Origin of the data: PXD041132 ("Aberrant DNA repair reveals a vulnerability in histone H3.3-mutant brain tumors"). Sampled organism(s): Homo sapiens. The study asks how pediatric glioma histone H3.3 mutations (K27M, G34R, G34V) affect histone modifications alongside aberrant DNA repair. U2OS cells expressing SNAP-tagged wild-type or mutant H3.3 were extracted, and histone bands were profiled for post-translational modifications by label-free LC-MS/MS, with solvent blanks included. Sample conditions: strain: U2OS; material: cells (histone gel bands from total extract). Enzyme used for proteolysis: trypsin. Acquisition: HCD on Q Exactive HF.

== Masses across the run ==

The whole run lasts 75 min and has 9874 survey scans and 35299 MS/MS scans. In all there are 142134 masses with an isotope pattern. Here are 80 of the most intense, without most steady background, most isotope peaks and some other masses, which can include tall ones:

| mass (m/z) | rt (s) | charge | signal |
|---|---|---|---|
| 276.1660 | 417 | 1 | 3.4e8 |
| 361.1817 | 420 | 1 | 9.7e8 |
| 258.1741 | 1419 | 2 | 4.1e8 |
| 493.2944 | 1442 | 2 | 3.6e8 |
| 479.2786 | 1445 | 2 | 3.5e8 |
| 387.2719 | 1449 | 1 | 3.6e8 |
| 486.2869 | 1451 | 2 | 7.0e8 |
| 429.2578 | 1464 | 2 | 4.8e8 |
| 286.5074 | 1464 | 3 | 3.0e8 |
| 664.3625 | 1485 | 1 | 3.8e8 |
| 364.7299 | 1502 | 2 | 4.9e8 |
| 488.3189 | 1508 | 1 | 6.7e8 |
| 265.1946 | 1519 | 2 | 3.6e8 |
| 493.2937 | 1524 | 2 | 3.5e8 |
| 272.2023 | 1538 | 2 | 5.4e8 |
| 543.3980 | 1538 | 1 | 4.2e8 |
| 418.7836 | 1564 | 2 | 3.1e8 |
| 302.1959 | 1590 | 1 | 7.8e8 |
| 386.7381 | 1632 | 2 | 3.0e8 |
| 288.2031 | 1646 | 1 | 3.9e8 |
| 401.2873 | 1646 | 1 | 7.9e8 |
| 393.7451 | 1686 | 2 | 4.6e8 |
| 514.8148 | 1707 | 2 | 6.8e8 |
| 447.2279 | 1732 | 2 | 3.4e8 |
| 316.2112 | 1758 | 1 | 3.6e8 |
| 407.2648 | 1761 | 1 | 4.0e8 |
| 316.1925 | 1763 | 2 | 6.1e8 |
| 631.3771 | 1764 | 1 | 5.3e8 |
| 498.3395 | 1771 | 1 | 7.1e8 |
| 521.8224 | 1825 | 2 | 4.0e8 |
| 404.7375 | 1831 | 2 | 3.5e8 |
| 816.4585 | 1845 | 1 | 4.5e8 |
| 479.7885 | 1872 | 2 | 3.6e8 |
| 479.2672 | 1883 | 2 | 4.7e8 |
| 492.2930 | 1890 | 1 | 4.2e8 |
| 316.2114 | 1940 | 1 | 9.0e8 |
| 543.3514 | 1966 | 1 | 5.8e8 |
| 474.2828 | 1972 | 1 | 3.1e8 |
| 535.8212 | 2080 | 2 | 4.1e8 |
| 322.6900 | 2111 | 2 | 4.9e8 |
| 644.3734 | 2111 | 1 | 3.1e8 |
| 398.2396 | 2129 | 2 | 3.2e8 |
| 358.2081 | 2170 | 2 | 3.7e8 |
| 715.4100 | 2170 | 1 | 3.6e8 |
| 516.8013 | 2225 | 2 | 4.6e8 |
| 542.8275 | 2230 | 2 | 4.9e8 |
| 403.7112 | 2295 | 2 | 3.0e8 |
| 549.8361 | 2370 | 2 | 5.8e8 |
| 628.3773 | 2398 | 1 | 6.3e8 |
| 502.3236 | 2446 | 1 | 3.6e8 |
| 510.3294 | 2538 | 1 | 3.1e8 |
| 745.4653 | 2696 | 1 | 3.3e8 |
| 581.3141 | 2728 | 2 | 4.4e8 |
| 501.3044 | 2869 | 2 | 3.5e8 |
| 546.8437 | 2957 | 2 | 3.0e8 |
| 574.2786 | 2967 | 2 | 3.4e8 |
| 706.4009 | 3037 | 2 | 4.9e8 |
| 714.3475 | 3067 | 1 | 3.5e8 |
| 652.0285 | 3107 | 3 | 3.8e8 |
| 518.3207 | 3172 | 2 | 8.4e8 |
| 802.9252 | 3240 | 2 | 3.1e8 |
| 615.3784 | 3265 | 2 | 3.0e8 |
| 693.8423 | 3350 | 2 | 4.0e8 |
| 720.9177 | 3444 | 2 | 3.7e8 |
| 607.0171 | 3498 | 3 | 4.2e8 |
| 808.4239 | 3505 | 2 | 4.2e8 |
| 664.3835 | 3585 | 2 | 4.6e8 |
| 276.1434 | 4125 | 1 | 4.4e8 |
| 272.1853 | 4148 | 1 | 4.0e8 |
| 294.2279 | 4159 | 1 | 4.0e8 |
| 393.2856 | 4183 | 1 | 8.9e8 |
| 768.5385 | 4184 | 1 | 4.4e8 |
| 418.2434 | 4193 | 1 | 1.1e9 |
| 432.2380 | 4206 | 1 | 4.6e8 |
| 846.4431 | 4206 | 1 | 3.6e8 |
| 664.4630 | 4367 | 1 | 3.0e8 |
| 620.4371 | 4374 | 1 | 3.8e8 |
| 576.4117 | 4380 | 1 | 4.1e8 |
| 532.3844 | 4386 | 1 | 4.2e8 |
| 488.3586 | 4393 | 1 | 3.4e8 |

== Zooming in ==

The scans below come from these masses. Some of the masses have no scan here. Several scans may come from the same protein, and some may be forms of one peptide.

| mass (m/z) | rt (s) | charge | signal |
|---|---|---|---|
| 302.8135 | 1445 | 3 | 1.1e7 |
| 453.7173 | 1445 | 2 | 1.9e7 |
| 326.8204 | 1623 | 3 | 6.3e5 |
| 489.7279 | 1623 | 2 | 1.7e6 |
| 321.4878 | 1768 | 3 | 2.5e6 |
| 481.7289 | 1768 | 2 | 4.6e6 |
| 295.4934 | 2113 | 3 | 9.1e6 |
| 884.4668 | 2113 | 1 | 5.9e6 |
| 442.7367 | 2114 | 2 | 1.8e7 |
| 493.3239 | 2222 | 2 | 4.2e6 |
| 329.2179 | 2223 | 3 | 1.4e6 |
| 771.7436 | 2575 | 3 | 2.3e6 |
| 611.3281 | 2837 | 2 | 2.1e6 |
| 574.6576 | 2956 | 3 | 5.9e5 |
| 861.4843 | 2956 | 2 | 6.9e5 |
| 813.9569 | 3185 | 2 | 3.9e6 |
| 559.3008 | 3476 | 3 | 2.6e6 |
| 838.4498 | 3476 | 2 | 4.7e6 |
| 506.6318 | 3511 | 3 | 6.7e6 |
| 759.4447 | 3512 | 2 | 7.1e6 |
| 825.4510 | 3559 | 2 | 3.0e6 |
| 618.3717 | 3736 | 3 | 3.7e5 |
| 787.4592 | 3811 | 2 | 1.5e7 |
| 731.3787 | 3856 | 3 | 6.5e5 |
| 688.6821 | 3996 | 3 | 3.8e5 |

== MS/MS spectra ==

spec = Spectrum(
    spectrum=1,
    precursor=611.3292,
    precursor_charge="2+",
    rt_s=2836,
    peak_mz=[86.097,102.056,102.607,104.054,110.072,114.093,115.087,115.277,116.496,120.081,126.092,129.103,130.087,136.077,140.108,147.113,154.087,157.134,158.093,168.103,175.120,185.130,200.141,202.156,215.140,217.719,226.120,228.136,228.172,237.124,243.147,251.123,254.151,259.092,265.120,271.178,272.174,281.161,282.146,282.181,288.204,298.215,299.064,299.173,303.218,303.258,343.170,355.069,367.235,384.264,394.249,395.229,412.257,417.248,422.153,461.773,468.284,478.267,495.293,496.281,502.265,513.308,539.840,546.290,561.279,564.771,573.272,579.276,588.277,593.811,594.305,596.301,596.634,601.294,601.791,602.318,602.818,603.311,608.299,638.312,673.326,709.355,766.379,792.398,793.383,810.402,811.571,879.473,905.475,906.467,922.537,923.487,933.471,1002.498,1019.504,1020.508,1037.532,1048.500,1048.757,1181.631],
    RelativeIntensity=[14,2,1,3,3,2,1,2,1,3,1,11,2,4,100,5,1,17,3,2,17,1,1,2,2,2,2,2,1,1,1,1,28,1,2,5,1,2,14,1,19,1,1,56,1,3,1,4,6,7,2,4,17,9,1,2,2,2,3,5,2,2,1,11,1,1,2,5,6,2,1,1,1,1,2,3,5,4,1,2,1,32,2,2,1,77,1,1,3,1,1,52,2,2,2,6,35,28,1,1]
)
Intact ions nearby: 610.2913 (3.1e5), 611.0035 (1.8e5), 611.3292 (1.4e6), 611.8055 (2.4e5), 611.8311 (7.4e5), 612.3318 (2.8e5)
Fragment assignments: 86.097 immonium L/I; 102.056 immonium E; 136.077 immonium Y; 157.134 a1; 158.093 y1-NH3; 175.120 y1; 200.141 NI-CO internal; 215.140 IT internal; 228.136 NI internal; 237.124 TY-CO internal; 259.092 EE internal; 265.120 TY internal; 271.178 a2; 281.161 b2-H2O; 282.146 b2-NH3; 288.204 y2; 299.173 b2; 384.264 a3; 394.249 b3-H2O; 395.229 b3-NH3; 412.257 b3; 417.248 y3; 495.293 b4-H2O; 496.281 b4-NH3; 513.308 b4; 546.290 y4; 602.818 precursor-NH3 2+; 709.355 y5; 792.398 y6-H2O; 793.383 y6-NH3; 810.402 y6; 905.475 y7-H2O; 906.467 y7-NH3; 923.487 y7; 1020.508 y8-NH3; 1037.532 y8
Candidate: K[Propionyl]NITYEELR (0.80); [Propionyl]-KNITYEELR (0.05)
The doubt is over which residue is modified.
Protein: OCIA domain-containing protein 1 (OCIAD1, Q9NX40)

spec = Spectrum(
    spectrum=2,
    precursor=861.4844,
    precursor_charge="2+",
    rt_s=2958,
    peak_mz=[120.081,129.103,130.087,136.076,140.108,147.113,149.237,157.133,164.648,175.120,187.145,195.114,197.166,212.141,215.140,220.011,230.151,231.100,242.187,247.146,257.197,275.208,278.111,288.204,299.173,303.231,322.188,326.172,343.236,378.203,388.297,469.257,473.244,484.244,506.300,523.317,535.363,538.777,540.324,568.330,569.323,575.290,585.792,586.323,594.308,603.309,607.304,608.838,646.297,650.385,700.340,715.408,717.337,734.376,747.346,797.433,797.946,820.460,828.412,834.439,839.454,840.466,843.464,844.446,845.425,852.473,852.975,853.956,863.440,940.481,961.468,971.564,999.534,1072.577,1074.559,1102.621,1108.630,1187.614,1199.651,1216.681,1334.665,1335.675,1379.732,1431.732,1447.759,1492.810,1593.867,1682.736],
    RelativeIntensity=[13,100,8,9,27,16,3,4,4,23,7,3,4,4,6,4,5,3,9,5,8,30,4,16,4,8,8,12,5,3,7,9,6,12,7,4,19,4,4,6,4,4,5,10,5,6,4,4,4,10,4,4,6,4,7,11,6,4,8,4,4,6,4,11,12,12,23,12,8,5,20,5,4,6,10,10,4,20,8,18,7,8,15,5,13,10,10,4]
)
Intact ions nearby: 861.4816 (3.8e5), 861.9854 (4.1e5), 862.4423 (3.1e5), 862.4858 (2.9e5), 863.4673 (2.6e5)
Fragment assignments: 120.081 immonium F; 129.103 y1-H2O; 130.087 y1-NH3; 136.076 immonium Y; 147.113 y1; 187.145 TL-CO internal; 212.141 b2-H2O; 215.140 TL internal; 230.151 b2; 242.187 LK internal; 257.197 y2-H2O; 275.208 y2; 326.172 PID internal; 343.236 b3; 378.203 TLY internal; 388.297 y3; 473.244 PIDF internal; 506.300 b4; 535.363 y4; 585.792 b10-NH3 2+; 586.323 PIDFL internal; 594.308 b10 2+; 603.309 b5-NH3; 608.838 y10 2+; 650.385 y5; 734.376 b6; 797.433 y13 2+; 844.446 b7-H2O; 845.425 b7-NH3; 852.473 precursor-H2O 2+; 852.975 precursor-NH3 2+; 971.564 y8-NH3; 1072.577 b9; 1102.621 y9; 1187.614 b10; 1199.651 y10-NH3; 1216.681 y10; 1334.665 b11; 1335.675 b11 iso1; 1379.732 y11; 1447.759 b12; 1492.810 y12; 1593.867 y13
Candidate: KTLYNNQPIDFLKK (0.99)
Protein: Bleomycin hydrolase (BLMH, Q13867)

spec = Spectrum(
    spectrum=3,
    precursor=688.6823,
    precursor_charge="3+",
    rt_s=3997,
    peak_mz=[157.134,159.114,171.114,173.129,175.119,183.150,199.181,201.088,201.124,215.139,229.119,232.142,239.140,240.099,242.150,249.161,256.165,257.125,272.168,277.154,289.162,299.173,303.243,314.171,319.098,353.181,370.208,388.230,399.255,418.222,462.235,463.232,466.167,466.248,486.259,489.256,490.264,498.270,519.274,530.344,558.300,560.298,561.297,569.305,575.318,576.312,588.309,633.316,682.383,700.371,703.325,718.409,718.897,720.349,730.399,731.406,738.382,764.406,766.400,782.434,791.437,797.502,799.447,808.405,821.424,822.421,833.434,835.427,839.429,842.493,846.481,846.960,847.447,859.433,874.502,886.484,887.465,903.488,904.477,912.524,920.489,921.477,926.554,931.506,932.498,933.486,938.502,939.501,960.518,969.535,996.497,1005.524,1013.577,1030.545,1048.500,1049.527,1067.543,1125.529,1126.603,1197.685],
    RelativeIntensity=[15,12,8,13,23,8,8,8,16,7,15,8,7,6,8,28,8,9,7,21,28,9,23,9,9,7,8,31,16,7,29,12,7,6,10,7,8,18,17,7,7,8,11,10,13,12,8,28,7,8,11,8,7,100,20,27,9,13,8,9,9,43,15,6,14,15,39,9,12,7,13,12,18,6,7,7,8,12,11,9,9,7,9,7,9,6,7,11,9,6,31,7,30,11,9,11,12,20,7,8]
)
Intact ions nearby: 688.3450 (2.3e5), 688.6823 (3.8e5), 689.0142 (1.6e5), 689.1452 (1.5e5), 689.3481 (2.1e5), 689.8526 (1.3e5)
Fragment assignments: 175.119 y1; 232.142 y2; 289.162 y3; 388.230 y4; 462.235 b3; 519.274 y5; 558.300 b4-NH3; 575.318 b4; 633.316 y6; 703.325 y7-NH3; 720.349 y7; 738.382 b5; 821.424 b6-H2O; 822.421 b6-H2O iso1; 833.434 y8; 839.429 b6; 920.489 b7-H2O; 921.477 b7-NH3; 938.502 b7; 939.501 b7 iso1; 996.497 y9; 1049.527 b8-H2O; 1067.543 b8; 1125.529 y10
Candidate: YNK[Propionyl]LYTVEYLSNMVGGR via the M+1 peak (0.90)
Protein: Bleomycin hydrolase (BLMH, Q13867)

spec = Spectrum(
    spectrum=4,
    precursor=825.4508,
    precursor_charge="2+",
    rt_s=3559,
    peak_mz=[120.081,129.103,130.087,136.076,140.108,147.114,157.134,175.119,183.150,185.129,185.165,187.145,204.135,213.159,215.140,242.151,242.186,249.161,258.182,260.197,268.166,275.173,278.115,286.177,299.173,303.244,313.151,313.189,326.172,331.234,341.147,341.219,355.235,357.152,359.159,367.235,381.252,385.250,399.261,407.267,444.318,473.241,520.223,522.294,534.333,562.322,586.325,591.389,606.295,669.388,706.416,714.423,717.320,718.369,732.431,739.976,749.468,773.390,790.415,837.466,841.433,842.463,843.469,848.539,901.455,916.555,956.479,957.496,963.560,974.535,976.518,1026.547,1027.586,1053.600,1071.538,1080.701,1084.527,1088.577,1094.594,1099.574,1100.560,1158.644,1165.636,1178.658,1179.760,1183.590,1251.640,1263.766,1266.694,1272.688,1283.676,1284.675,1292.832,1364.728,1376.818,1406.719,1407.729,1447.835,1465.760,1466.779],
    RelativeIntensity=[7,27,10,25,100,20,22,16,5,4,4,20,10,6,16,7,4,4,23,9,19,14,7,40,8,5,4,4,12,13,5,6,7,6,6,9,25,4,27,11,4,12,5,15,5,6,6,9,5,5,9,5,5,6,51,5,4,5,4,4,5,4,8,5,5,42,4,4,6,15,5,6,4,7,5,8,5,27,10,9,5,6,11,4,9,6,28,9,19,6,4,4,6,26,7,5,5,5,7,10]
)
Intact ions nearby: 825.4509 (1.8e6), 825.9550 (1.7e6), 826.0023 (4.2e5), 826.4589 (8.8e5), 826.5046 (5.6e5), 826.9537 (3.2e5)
Fragment assignments: 120.081 immonium F; 129.103 y1-H2O; 130.087 y1-NH3; 136.076 immonium Y; 147.114 y1; 157.134 a1; 187.145 TL-CO internal; 215.140 TL internal; 242.186 y2-H2O; 258.182 a2; 260.197 y2; 268.166 b2-H2O; 278.115 YN internal; 286.177 b2; 326.172 PID internal; 357.152 NNQ internal; 381.252 b3-H2O; 399.261 b3; 407.267 y3; 473.241 PIDF internal; 522.294 y4; 534.333 a4; 562.322 b4; 586.325 PIDFL internal; 714.423 y6-H2O; 732.431 y6; 773.390 b6-NH3; 790.415 b6; 843.469 y7-NH3; 974.535 y8; 1088.577 y9; 1251.640 y10; 1364.728 y11; 1465.760 y12
Candidate: K[Propionyl]TLYNNQPIDFLK (0.90)
Protein: Bleomycin hydrolase (BLMH, Q13867)

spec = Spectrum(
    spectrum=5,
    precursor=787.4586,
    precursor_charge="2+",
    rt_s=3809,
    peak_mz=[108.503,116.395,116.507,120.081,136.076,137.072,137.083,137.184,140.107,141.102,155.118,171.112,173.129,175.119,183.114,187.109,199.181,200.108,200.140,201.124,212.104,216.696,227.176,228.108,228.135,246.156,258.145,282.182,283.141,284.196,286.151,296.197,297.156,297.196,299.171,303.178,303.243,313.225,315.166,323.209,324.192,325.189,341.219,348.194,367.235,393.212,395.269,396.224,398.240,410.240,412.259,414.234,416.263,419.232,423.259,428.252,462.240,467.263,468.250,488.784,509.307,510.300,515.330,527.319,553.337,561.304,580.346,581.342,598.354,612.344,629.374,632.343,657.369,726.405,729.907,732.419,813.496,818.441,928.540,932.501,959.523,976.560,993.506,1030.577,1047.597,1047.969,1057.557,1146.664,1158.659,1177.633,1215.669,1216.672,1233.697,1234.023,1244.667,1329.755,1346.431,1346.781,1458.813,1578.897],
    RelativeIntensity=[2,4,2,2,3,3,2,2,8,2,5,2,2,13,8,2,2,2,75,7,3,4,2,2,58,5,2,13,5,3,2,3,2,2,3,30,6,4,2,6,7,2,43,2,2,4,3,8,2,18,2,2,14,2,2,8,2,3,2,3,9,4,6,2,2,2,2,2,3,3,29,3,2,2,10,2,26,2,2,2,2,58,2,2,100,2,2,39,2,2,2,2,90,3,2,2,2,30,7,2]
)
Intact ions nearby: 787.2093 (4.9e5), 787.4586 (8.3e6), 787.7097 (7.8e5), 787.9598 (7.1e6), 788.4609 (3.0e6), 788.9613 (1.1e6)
Fragment assignments: 136.076 immonium Y; 171.112 VA internal; 173.129 LS-CO internal; 175.119 y1; 183.114 LS-H2O internal; 187.109 SV internal; 199.181 LL-CO internal; 200.140 a2; 201.124 LS internal; 227.176 LL internal; 228.135 b2; 246.156 y2; 258.145 SVA internal; 286.151 y3-NH3; 299.171 K[Propionyl]N internal; 303.178 y3; 313.225 a3; 323.209 b3-H2O; 324.192 b3-NH3; 341.219 b3; 348.194 YK[Propionyl] internal; 398.240 K[Propionyl]NV internal; 410.240 b4-H2O; 416.263 y4; 419.232 AYK[Propionyl] internal; 428.252 b4; 488.784 y8 2+; 509.307 b5-H2O; 515.330 y5; 527.319 b5; 561.304 YK[Propionyl]NV internal; 580.346 b6-H2O; 598.354 b6; 612.344 y6-NH3; 629.374 y6; 813.496 y7; 976.560 y8; 1030.577 y9-NH3; 1047.597 y9; 1146.664 y10; 1158.659 b10; 1216.672 y11-NH3; 1233.697 y11; 1329.755 y12-NH3; 1346.781 y12
Candidate: NLLSVAYK[Propionyl]NVIGAR (0.90)
Protein: 14-3-3 protein epsilon (YWHAE, P62258)

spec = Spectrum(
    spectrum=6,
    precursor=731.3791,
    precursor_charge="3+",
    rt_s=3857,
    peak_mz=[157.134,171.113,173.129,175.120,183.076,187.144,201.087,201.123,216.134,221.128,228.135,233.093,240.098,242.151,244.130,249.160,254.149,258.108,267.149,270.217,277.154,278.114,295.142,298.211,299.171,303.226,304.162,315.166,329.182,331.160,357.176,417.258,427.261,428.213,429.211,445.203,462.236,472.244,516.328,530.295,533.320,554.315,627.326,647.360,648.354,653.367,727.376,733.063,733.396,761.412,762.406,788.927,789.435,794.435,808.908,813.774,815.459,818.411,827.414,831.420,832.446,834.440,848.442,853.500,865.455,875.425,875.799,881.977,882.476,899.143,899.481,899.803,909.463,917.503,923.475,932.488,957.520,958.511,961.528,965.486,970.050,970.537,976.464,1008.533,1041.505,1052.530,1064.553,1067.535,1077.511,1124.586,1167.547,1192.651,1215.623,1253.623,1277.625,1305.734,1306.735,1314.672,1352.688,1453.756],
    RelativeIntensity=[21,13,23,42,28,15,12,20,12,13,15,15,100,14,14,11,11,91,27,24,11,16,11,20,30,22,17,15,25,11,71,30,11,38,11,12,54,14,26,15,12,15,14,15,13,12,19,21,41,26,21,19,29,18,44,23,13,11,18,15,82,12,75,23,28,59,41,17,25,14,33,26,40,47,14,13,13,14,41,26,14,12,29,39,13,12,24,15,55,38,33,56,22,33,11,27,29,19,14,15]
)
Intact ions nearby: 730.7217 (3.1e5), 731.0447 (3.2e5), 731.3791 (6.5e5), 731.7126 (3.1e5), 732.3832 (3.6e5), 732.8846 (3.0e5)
Fragment assignments: 278.114 b2; 315.166 LSN internal; 417.258 y4; 445.203 b3-NH3; 462.236 b3; 516.328 y5; 627.326 y11 2+; 647.360 y6; 727.376 y13 2+; 761.412 y7; 808.908 y14 2+; 831.420 y8-NH3; 848.442 y8; 865.455 y15 2+; 957.520 y16 2+; 961.528 y9; 1067.535 b8; 1124.586 y10; 1253.623 y11; 1352.688 y12; 1453.756 y13
Candidate: YNK[Propionyl]LYTVEYLSNMVGGRK via the M+1 peak (0.90)
Protein: Bleomycin hydrolase (BLMH, Q13867)

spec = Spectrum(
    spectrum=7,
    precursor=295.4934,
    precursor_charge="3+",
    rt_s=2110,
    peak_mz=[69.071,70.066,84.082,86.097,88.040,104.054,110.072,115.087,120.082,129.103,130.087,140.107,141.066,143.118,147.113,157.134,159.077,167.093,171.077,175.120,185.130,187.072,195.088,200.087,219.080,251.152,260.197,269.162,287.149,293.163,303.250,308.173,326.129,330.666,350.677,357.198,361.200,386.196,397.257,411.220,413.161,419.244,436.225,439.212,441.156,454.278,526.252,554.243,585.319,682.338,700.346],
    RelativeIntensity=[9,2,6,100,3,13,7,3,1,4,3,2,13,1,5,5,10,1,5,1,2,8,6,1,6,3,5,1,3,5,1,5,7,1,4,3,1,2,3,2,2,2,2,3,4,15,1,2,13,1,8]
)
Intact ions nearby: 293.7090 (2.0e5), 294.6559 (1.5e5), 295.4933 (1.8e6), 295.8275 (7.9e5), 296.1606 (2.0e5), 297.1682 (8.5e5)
Fragment assignments: 84.082 immonium K-NH3; 86.097 immonium L/I; 88.040 immonium D; 104.054 immonium M; 110.072 immonium H; 129.103 y1-H2O; 130.087 y1-NH3; 147.113 y1; 157.134 a2; 159.077 AD-CO internal; 167.093 GH-CO internal; 185.130 b2; 187.072 AD internal; 195.088 GH internal; 251.152 HL internal; 260.197 y2; 293.163 y5 2+; 308.173 GHL internal; 326.129 MGH internal; 350.677 y6 2+; 386.196 y7 2+; 397.257 y3; 439.212 MGHL internal; 441.156 DMGH internal; 454.278 y4; 585.319 y5; 682.338 y6-H2O; 700.346 y6
Candidate: IADMGHLK (0.99)
Protein: Proliferating cell nuclear antigen (PCNA, P12004)

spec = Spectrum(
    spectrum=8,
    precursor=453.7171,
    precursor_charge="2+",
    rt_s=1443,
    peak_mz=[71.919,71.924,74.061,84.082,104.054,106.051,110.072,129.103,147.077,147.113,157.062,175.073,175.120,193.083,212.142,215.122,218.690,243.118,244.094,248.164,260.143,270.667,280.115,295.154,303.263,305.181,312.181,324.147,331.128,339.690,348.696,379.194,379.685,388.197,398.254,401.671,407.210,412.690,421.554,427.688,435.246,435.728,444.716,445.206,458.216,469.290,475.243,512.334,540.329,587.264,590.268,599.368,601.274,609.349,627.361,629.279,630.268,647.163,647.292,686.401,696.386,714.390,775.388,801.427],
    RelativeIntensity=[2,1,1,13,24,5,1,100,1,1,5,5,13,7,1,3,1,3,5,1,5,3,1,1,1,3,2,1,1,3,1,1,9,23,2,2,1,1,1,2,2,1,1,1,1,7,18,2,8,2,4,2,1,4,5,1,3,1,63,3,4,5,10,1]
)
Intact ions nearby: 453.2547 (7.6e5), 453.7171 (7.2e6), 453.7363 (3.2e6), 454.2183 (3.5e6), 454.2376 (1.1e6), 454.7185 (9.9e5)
Fragment assignments: 84.082 immonium K-NH3; 104.054 immonium M; 110.072 immonium H; 175.120 y1; 243.118 b2-NH3; 260.143 b2; 295.154 y2-NH3; 312.181 y2; 324.147 y5 2+; 379.194 y6-H2O 2+; 379.685 y6-NH3 2+; 388.197 y6 2+; 444.716 precursor-H2O 2+; 445.206 precursor-NH3 2+; 458.216 y3-NH3; 475.243 y3; 590.268 y4; 629.279 y5-H2O; 630.268 y5-NH3; 647.292 y5; 775.388 y6
Candidate: MKGDYHR (0.99)
Protein: 14-3-3 protein epsilon (YWHAE, P62258)
Apparently also in the isolation window: RAAVAASSSS/2 at m/z 453.74, with 106.051 y1; 193.083 y2; 280.115 y3; 398.254 b4; 469.290 b5; 540.329 b6; 627.361 b7; 714.390 b8; 801.427 b9

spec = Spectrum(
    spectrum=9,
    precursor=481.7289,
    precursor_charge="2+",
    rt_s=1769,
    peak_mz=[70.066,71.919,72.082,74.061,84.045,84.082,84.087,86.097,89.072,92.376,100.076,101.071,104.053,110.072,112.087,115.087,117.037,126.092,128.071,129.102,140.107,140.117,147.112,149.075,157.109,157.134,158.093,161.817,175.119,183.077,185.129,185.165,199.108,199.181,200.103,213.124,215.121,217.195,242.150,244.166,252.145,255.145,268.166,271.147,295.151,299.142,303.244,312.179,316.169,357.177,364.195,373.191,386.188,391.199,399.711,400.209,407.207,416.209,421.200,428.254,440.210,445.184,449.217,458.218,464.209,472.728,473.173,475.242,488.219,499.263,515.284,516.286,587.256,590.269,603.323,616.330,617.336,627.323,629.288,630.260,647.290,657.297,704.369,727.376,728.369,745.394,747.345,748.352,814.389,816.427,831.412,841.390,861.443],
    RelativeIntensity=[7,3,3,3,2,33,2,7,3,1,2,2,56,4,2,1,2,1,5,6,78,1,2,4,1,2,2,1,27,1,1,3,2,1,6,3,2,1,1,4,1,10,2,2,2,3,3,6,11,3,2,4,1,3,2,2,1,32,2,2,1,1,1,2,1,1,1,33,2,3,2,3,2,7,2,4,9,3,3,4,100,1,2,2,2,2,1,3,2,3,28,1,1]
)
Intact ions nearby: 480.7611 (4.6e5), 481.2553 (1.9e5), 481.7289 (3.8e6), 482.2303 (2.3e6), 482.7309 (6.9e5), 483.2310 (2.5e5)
Compared with scan 8, this peptide measures about 56.02 Da heavier. The peaks in common include that scan's y1, y2, y3, y4 and y5. Shifted by that mass, divided by the ion's charge: that scan's b2 to 316.169, y6 to 831.412, y6 2+ to 416.209.
Fragment assignments: 104.053 immonium M; 110.072 immonium H; 112.087 immonium R-NH3; 157.109 y1-H2O; 158.093 y1-NH3; 175.119 y1; 242.150 K[Propionyl]G internal; 295.151 y2-NH3; 299.142 b2-NH3; 312.179 y2; 316.169 b2; 357.177 K[Propionyl]GD internal; 373.191 b3; 407.207 y6-H2O 2+; 416.209 y6 2+; 458.218 y3-NH3; 472.728 precursor-H2O 2+; 475.242 y3; 488.219 b4; 590.269 y4; 630.260 y5-NH3; 647.290 y5; 814.389 y6-NH3; 831.412 y6
Candidate: MK[Propionyl]GDYHR (0.90)
Protein: 14-3-3 protein epsilon (YWHAE, P62258)

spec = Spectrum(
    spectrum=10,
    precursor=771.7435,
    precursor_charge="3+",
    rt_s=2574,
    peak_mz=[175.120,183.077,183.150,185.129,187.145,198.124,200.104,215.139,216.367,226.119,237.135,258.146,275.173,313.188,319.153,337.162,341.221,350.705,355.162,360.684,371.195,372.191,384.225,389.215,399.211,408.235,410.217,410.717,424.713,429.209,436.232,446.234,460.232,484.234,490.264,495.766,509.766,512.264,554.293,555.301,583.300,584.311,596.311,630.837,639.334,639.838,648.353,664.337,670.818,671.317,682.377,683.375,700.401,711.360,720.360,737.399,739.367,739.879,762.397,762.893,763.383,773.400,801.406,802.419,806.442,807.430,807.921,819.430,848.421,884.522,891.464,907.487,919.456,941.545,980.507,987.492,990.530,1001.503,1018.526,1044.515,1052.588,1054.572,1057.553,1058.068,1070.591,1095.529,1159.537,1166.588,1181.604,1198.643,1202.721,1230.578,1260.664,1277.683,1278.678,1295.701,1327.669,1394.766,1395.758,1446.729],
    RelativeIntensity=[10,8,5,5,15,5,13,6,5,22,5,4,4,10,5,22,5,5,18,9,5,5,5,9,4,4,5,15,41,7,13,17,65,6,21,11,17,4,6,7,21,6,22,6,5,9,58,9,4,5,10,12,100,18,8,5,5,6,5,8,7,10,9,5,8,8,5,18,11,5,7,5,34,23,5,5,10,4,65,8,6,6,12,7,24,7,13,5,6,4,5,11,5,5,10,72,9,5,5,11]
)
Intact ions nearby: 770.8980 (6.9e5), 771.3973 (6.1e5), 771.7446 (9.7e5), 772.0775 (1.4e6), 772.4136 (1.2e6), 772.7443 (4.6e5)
Fragment assignments: 183.077 b2-NH3; 187.145 IT-CO internal; 198.124 PQ-CO internal; 200.104 b2; 215.139 IT internal; 226.119 PQ internal; 237.135 HV internal; 258.146 y2-NH3; 275.173 y2; 319.153 b3-H2O; 337.162 b3; 350.705 y6 2+; 355.162 PQE internal; 371.195 EGK[Propionyl] internal; 372.191 y3-NH3; 389.215 y3; 408.235 a4; 424.713 b7 2+; 436.232 b4; 460.232 b8 2+; 484.234 FQHA internal; 490.264 y4; 509.766 b9 2+; 512.264 QHVF internal; 554.293 PITNQ internal; 555.301 a5; 583.300 b5; 639.838 y11-NH3 2+; 648.353 y11 2+; 683.375 y6-NH3; 700.401 y6; 711.360 b6; 848.421 b7; 884.522 y7; 891.464 a8; 919.456 b8; 941.545 y8; 990.530 a9; 1001.503 b9-NH3; 1018.526 b9; 1070.591 y9; 1198.643 y10; 1277.683 y11-H2O; 1278.678 y11-NH3; 1295.701 y11; 1394.766 y12; 1395.758 y12 iso1
Candidate: AQHVFQHAVPQEGK[Propionyl]PITNQK (0.90)
Protein: Bleomycin hydrolase (BLMH, Q13867)

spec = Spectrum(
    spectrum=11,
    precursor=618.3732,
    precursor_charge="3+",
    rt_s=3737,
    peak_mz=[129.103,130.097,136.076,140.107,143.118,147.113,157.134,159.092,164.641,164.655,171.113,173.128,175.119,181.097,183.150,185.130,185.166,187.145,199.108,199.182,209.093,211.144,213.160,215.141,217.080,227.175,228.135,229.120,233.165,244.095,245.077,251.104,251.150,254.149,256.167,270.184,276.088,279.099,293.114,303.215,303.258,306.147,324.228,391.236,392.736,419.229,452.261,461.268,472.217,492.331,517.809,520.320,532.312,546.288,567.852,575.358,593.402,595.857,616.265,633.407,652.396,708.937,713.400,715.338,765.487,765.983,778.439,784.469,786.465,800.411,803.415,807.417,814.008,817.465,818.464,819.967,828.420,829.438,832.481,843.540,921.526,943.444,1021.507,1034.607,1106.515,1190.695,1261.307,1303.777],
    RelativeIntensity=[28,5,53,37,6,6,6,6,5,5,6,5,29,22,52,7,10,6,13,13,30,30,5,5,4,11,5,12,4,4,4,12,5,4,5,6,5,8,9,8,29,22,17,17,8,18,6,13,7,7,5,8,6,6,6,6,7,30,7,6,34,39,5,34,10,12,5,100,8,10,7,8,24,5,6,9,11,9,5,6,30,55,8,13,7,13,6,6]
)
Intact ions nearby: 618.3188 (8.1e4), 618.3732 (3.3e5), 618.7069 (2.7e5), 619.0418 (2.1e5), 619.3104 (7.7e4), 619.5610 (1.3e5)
Fragment assignments: 175.119 y1; 199.108 a2; 209.093 b2-H2O; 270.184 LGV internal; 306.147 b3-H2O; 324.228 PLL internal; 392.736 y6 2+; 419.229 b4-H2O; 452.261 y7-H2O 2+; 461.268 y7 2+; 517.809 y8 2+; 532.312 b5-H2O; 575.358 y15 3+; 593.402 PLLLGV internal; 595.857 y10 2+; 652.396 y11 2+; 708.937 y12 2+; 765.487 y13 2+; 765.983 y13 2+ iso1; 784.469 y6; 814.008 y14 2+; 921.526 y7; 1034.607 y8; 1190.695 y10; 1303.777 y11
Candidate: EPPLLLGVLHPNTK[Propionyl]LR (0.75)
Protein: Adipocyte plasma membrane-associated protein (APMAP, Q9HDC9), if the peptide is right

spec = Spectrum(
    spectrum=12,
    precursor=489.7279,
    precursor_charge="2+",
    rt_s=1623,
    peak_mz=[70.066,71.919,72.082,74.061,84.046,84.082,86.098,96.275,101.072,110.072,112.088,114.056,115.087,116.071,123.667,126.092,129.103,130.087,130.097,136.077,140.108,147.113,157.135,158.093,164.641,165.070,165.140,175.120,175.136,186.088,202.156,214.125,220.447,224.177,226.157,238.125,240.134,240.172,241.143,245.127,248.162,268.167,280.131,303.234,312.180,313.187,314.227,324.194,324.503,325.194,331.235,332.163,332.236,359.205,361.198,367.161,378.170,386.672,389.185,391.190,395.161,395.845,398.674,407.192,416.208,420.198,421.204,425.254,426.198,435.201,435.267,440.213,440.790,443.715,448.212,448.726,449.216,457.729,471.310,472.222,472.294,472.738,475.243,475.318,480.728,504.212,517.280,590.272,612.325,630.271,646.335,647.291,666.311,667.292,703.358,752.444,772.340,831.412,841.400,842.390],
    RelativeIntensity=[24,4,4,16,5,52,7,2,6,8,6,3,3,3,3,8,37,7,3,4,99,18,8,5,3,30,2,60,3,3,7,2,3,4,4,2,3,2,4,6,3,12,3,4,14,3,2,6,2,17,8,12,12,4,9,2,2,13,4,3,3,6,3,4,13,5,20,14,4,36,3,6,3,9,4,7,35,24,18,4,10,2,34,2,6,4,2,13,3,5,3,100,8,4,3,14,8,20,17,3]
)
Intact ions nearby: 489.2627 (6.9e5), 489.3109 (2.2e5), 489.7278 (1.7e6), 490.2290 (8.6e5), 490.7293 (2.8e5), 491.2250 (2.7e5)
Against scan 9, this peptide measures about 16.00 Da heavier. The peaks in common include scan 9's y1, y2, y3, y4, y5, y6 and y6 2+. Shifted by that mass: that scan's b2 to 332.163, b3 to 389.185, b4 to 504.212.
Fragment assignments: 110.072 immonium H; 112.088 immonium R-NH3; 136.077 immonium Y; 158.093 y1-NH3; 175.120 y1; 268.167 b2-CH4SO; 312.180 y2; 332.163 b2; 389.185 b3; 416.208 y6 2+; 440.213 b4-CH4SO; 457.729 precursor-CH4SO 2+; 475.243 y3; 480.728 precursor-H2O 2+; 504.212 b4; 590.272 y4; 630.271 y5-NH3; 647.291 y5; 831.412 y6
Candidate: M[Oxidation]K[Propionyl]GDYHR (0.90)
Protein: 14-3-3 protein epsilon (YWHAE, P62258)

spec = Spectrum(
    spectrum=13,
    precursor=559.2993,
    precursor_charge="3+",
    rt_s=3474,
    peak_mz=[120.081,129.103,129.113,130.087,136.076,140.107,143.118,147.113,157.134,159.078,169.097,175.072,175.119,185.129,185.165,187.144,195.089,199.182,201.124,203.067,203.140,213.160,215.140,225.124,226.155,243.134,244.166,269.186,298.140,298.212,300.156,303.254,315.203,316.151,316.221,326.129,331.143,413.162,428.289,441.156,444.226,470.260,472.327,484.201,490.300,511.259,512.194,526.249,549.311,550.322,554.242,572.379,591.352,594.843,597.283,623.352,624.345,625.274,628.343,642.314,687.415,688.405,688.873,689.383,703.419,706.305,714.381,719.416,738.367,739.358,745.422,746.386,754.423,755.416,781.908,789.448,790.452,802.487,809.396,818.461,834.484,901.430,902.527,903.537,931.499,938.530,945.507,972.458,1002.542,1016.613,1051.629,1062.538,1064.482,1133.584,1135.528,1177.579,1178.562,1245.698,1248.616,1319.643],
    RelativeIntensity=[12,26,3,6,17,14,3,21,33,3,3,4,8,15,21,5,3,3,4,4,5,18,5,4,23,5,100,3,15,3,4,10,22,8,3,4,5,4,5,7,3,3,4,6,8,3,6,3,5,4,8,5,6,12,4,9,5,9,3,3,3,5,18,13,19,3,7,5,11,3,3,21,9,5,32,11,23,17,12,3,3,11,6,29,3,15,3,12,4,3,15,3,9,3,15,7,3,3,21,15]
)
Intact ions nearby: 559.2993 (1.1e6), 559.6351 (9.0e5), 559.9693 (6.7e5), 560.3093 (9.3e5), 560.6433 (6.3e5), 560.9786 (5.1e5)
Against scan 7, this peptide measures about 791.42 Da heavier. Recurring here: that scan's b2 and y1. Moved by the same mass, divided by the ion's charge: that scan's y2 to 1051.629 (y8 here), y4 to 1245.698 (y10 here), y5 2+ to 688.873 (y11 2+ here), y6 2+ to 746.386 (y12 2+ here), y7 2+ to 781.908 (y13 2+ here).
Fragment assignments: 129.103 y1-H2O; 130.087 y1-NH3; 136.076 immonium Y; 147.113 y1; 157.134 a2; 169.097 AP internal; 185.129 b2; 195.089 GH internal; 226.155 y2-H2O; 244.166 y2; 298.212 LK[Propionyl] internal; 300.156 b3; 315.203 y3; 326.129 MGH internal; 428.289 y4; 441.156 DMGH internal; 511.259 K[Propionyl]YY internal; 591.352 y5; 594.843 y9 2+; 597.283 a6; 623.352 y10 2+; 624.345 LK[Propionyl]YY internal; 625.274 b6; 688.873 y11 2+; 738.367 b7; 746.386 y12 2+; 754.423 y6; 781.908 y13 2+; 938.530 y7; 1051.629 y8; 1245.698 y10; 1248.616 b10
Candidate: IADMGHLK[Propionyl]YYLAPK (0.90)
Protein: Proliferating cell nuclear antigen (PCNA, P12004)

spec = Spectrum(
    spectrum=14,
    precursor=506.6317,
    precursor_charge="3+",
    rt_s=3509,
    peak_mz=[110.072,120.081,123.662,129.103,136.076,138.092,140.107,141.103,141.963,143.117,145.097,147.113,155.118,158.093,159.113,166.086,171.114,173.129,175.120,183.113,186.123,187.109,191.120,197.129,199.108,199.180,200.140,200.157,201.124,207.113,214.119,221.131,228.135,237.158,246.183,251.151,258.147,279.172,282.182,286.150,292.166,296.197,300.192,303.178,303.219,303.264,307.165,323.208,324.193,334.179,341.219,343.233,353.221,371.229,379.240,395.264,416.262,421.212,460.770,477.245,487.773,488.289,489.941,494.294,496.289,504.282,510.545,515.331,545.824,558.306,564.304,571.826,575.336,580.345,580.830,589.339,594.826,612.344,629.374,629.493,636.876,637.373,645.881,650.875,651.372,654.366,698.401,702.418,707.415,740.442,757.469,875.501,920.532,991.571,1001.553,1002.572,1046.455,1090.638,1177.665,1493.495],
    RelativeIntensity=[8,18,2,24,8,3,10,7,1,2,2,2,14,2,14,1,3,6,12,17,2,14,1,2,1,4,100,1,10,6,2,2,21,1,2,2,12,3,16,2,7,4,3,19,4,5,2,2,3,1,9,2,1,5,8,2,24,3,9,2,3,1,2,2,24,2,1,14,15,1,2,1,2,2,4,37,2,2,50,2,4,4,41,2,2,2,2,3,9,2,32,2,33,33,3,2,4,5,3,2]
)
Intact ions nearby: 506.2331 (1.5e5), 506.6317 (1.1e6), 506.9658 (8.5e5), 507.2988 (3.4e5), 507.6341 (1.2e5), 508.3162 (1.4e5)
Compared with scan 5, this peptide measures about 56.03 Da lighter. Recurring here: that scan's b2, b3, y1, y3, y4, y5 and y6. Moved by the same mass, divided by the ion's charge: that scan's y7 to 757.469, y8 to 920.532, y8 2+ to 460.770, y9 to 991.571, y10 to 1090.638.
Fragment assignments: 136.076 immonium Y; 143.117 VA-CO internal; 158.093 y1-NH3; 159.113 SV-CO internal; 171.114 VA internal; 173.129 LS-CO internal; 175.120 y1; 183.113 LS-H2O internal; 186.123 NV-CO internal; 187.109 SV internal; 200.140 a2; 201.124 LS internal; 214.119 NV internal; 228.135 b2; 258.147 SVA internal; 282.182 LSV-H2O internal; 286.150 y3-NH3; 292.166 YK internal; 300.192 LSV internal; 303.178 y3; 323.208 b3-H2O; 324.193 b3-NH3; 334.179 VAY internal; 341.219 b3; 371.229 LSVA internal; 379.240 y7 2+; 416.262 y4; 421.212 SVAY internal; 460.770 y8 2+; 477.245 AYKN internal; 487.773 y9-NH3 2+; 496.289 y9 2+; 515.331 y5; 545.824 y10 2+; 580.345 b6-H2O; 580.830 y11-NH3 2+; 589.339 y11 2+; 612.344 y6-NH3; 629.374 y6; 636.876 b12 2+; 637.373 y12-NH3 2+; 645.881 y12 2+; 702.418 y13 2+; 740.442 y7-NH3; 757.469 y7; 920.532 y8; 991.571 y9; 1090.638 y10; 1177.665 y11
Candidate: NLLSVAYKNVIGAR (0.99)
Protein: 14-3-3 protein epsilon (YWHAE, P62258)

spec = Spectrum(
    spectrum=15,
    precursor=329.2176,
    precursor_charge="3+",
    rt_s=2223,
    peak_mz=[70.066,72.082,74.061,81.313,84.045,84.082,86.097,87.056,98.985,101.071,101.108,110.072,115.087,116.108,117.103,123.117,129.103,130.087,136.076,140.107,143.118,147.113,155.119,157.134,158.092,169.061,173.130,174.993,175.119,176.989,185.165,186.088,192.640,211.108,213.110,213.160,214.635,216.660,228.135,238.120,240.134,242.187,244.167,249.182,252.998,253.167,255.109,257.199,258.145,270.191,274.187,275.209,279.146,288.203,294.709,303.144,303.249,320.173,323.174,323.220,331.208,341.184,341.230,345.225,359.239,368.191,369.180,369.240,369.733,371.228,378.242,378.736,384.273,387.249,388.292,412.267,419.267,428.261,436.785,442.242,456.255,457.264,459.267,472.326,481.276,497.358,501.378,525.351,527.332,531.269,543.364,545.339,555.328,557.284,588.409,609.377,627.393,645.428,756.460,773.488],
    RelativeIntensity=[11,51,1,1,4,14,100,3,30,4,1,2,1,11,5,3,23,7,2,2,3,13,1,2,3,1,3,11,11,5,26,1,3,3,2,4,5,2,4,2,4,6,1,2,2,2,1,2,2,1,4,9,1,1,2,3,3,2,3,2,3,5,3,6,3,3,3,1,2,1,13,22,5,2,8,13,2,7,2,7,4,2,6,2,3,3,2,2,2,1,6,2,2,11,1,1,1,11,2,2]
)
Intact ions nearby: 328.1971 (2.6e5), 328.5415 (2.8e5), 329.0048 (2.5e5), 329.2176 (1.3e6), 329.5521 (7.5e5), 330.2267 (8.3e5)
Fragment assignments: 72.082 immonium V; 74.061 y1 2+; 84.045 immonium Q-NH3; 84.082 immonium K-NH3; 86.097 immonium L/I; 101.071 immonium Q; 101.108 immonium K; 129.103 y1-H2O; 130.087 y1-NH3; 147.113 y1; 158.092 QG-CO internal; 185.165 a2; 186.088 QG internal; 213.160 b2; 228.135 VQ internal; 240.134 GSI-H2O internal; 242.187 LK internal; 257.199 y2-H2O; 258.145 GSI internal; 275.209 y2; 294.709 y5 2+; 323.220 y6 2+; 371.228 GSIL internal; 378.242 y7-H2O 2+; 378.736 y7-NH3 2+; 387.249 y7 2+; 388.292 y3; 436.785 y8 2+; 501.378 y4; 588.409 y5; 645.428 y6; 756.460 y7-NH3; 773.488 y7
Candidate: LVQGSILKK (0.99)
Protein: Proliferating cell nuclear antigen (PCNA, P12004)

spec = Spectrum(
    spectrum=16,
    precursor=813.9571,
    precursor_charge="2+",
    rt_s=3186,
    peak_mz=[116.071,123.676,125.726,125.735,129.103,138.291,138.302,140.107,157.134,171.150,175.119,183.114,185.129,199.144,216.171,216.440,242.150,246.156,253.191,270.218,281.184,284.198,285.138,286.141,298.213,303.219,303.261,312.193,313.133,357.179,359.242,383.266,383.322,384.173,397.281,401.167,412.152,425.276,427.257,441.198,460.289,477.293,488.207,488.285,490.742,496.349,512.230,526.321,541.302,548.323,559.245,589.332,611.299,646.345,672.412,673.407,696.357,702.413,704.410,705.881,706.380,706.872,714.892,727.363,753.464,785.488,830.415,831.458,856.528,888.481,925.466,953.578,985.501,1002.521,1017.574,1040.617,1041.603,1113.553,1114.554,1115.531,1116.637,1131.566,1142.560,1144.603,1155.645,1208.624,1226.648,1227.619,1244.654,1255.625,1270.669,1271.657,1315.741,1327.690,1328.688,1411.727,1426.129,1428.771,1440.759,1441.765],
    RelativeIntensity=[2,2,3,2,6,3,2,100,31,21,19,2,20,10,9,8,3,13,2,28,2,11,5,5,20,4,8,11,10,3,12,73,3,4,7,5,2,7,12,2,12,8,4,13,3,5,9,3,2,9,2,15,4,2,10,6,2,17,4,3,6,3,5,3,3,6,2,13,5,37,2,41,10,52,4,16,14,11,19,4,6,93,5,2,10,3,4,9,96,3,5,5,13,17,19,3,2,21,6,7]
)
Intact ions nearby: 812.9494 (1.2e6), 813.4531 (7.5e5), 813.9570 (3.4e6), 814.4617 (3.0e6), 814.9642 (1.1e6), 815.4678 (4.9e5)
Fragment assignments: 157.134 IA-CO internal; 171.150 a2; 175.119 y1; 185.129 IA internal; 199.144 b2; 246.156 y2; 270.218 K[Propionyl]L-CO internal; 284.198 VK[Propionyl] internal; 298.213 K[Propionyl]L internal; 357.179 LEN internal; 359.242 y3; 383.266 b3; 397.281 VK[Propionyl]L internal; 427.257 K[Propionyl]LE internal; 460.289 y4; 496.349 b4; 526.321 VK[Propionyl]LE internal; 541.302 K[Propionyl]LEN internal; 589.332 y5; 702.413 y6; 705.881 y12-H2O 2+; 706.380 y12-NH3 2+; 714.892 y12 2+; 831.458 y7; 888.481 y8; 985.501 y9-NH3; 1002.521 y9; 1113.553 y10-H2O; 1131.566 y10; 1226.648 y11-H2O; 1227.619 y11-NH3; 1244.654 y11; 1428.771 y12
Candidate: VVK[Propionyl]LENGEIETIAR (0.90)
Protein: Adipocyte plasma membrane-associated protein (APMAP, Q9HDC9)

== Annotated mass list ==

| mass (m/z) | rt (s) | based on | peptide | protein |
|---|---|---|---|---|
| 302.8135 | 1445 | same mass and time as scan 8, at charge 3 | MKGDYHR | YWHAE |
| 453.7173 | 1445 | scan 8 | MKGDYHR | YWHAE |
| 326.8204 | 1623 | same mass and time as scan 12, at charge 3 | M[Oxidation]K[Propionyl]GDYHR | YWHAE |
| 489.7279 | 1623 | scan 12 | M[Oxidation]K[Propionyl]GDYHR | YWHAE |
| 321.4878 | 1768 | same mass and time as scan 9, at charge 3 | MK[Propionyl]GDYHR | YWHAE |
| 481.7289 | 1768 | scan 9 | MK[Propionyl]GDYHR | YWHAE |
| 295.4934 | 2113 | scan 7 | IADMGHLK | PCNA |
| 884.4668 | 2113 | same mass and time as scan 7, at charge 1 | IADMGHLK | PCNA |
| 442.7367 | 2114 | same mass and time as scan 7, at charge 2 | IADMGHLK | PCNA |
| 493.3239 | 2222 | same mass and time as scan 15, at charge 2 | LVQGSILKK | PCNA |
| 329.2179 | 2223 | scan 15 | LVQGSILKK | PCNA |
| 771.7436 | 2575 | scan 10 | AQHVFQHAVPQEGK[Propionyl]PITNQK | BLMH |
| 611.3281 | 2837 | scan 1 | K[Propionyl]NITYEELR (site uncertain) | OCIAD1 |
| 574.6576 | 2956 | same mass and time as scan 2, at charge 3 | KTLYNNQPIDFLKK | BLMH |
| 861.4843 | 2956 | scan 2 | KTLYNNQPIDFLKK | BLMH |
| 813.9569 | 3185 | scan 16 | VVK[Propionyl]LENGEIETIAR | APMAP |
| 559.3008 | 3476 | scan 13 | IADMGHLK[Propionyl]YYLAPK | PCNA |
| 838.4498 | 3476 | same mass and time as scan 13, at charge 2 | IADMGHLK[Propionyl]YYLAPK | PCNA |
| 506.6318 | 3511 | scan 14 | NLLSVAYKNVIGAR | YWHAE |
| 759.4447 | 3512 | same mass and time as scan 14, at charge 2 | NLLSVAYKNVIGAR | YWHAE |
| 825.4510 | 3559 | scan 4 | K[Propionyl]TLYNNQPIDFLK | BLMH |
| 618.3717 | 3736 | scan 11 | EPPLLLGVLHPNTK[Propionyl]LR (uncertain) | APMAP, if the peptide is right |
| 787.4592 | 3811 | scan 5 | NLLSVAYK[Propionyl]NVIGAR | YWHAE |
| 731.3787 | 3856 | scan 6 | YNK[Propionyl]LYTVEYLSNMVGGRK via the M+1 peak | BLMH |
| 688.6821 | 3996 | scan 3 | YNK[Propionyl]LYTVEYLSNMVGGR via the M+1 peak | BLMH |

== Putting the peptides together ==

- Scans 2, 3, 4, 6 and 10: 5 peptides of Bleomycin hydrolase (BLMH, Q13867). These scans cover residues 49-68 and 280-310 of its 455 residues.
- Scans 5, 8, 9, 12 and 14: 2 peptides of 14-3-3 protein epsilon (YWHAE, P62258). These scans cover residues 43-56 and 124-130 of its 255 residues.
- Scans 7, 13 and 15: 3 peptides of Proliferating cell nuclear antigen (PCNA, P12004). These scans cover residues 6-14 and 241-254 of its 261 residues.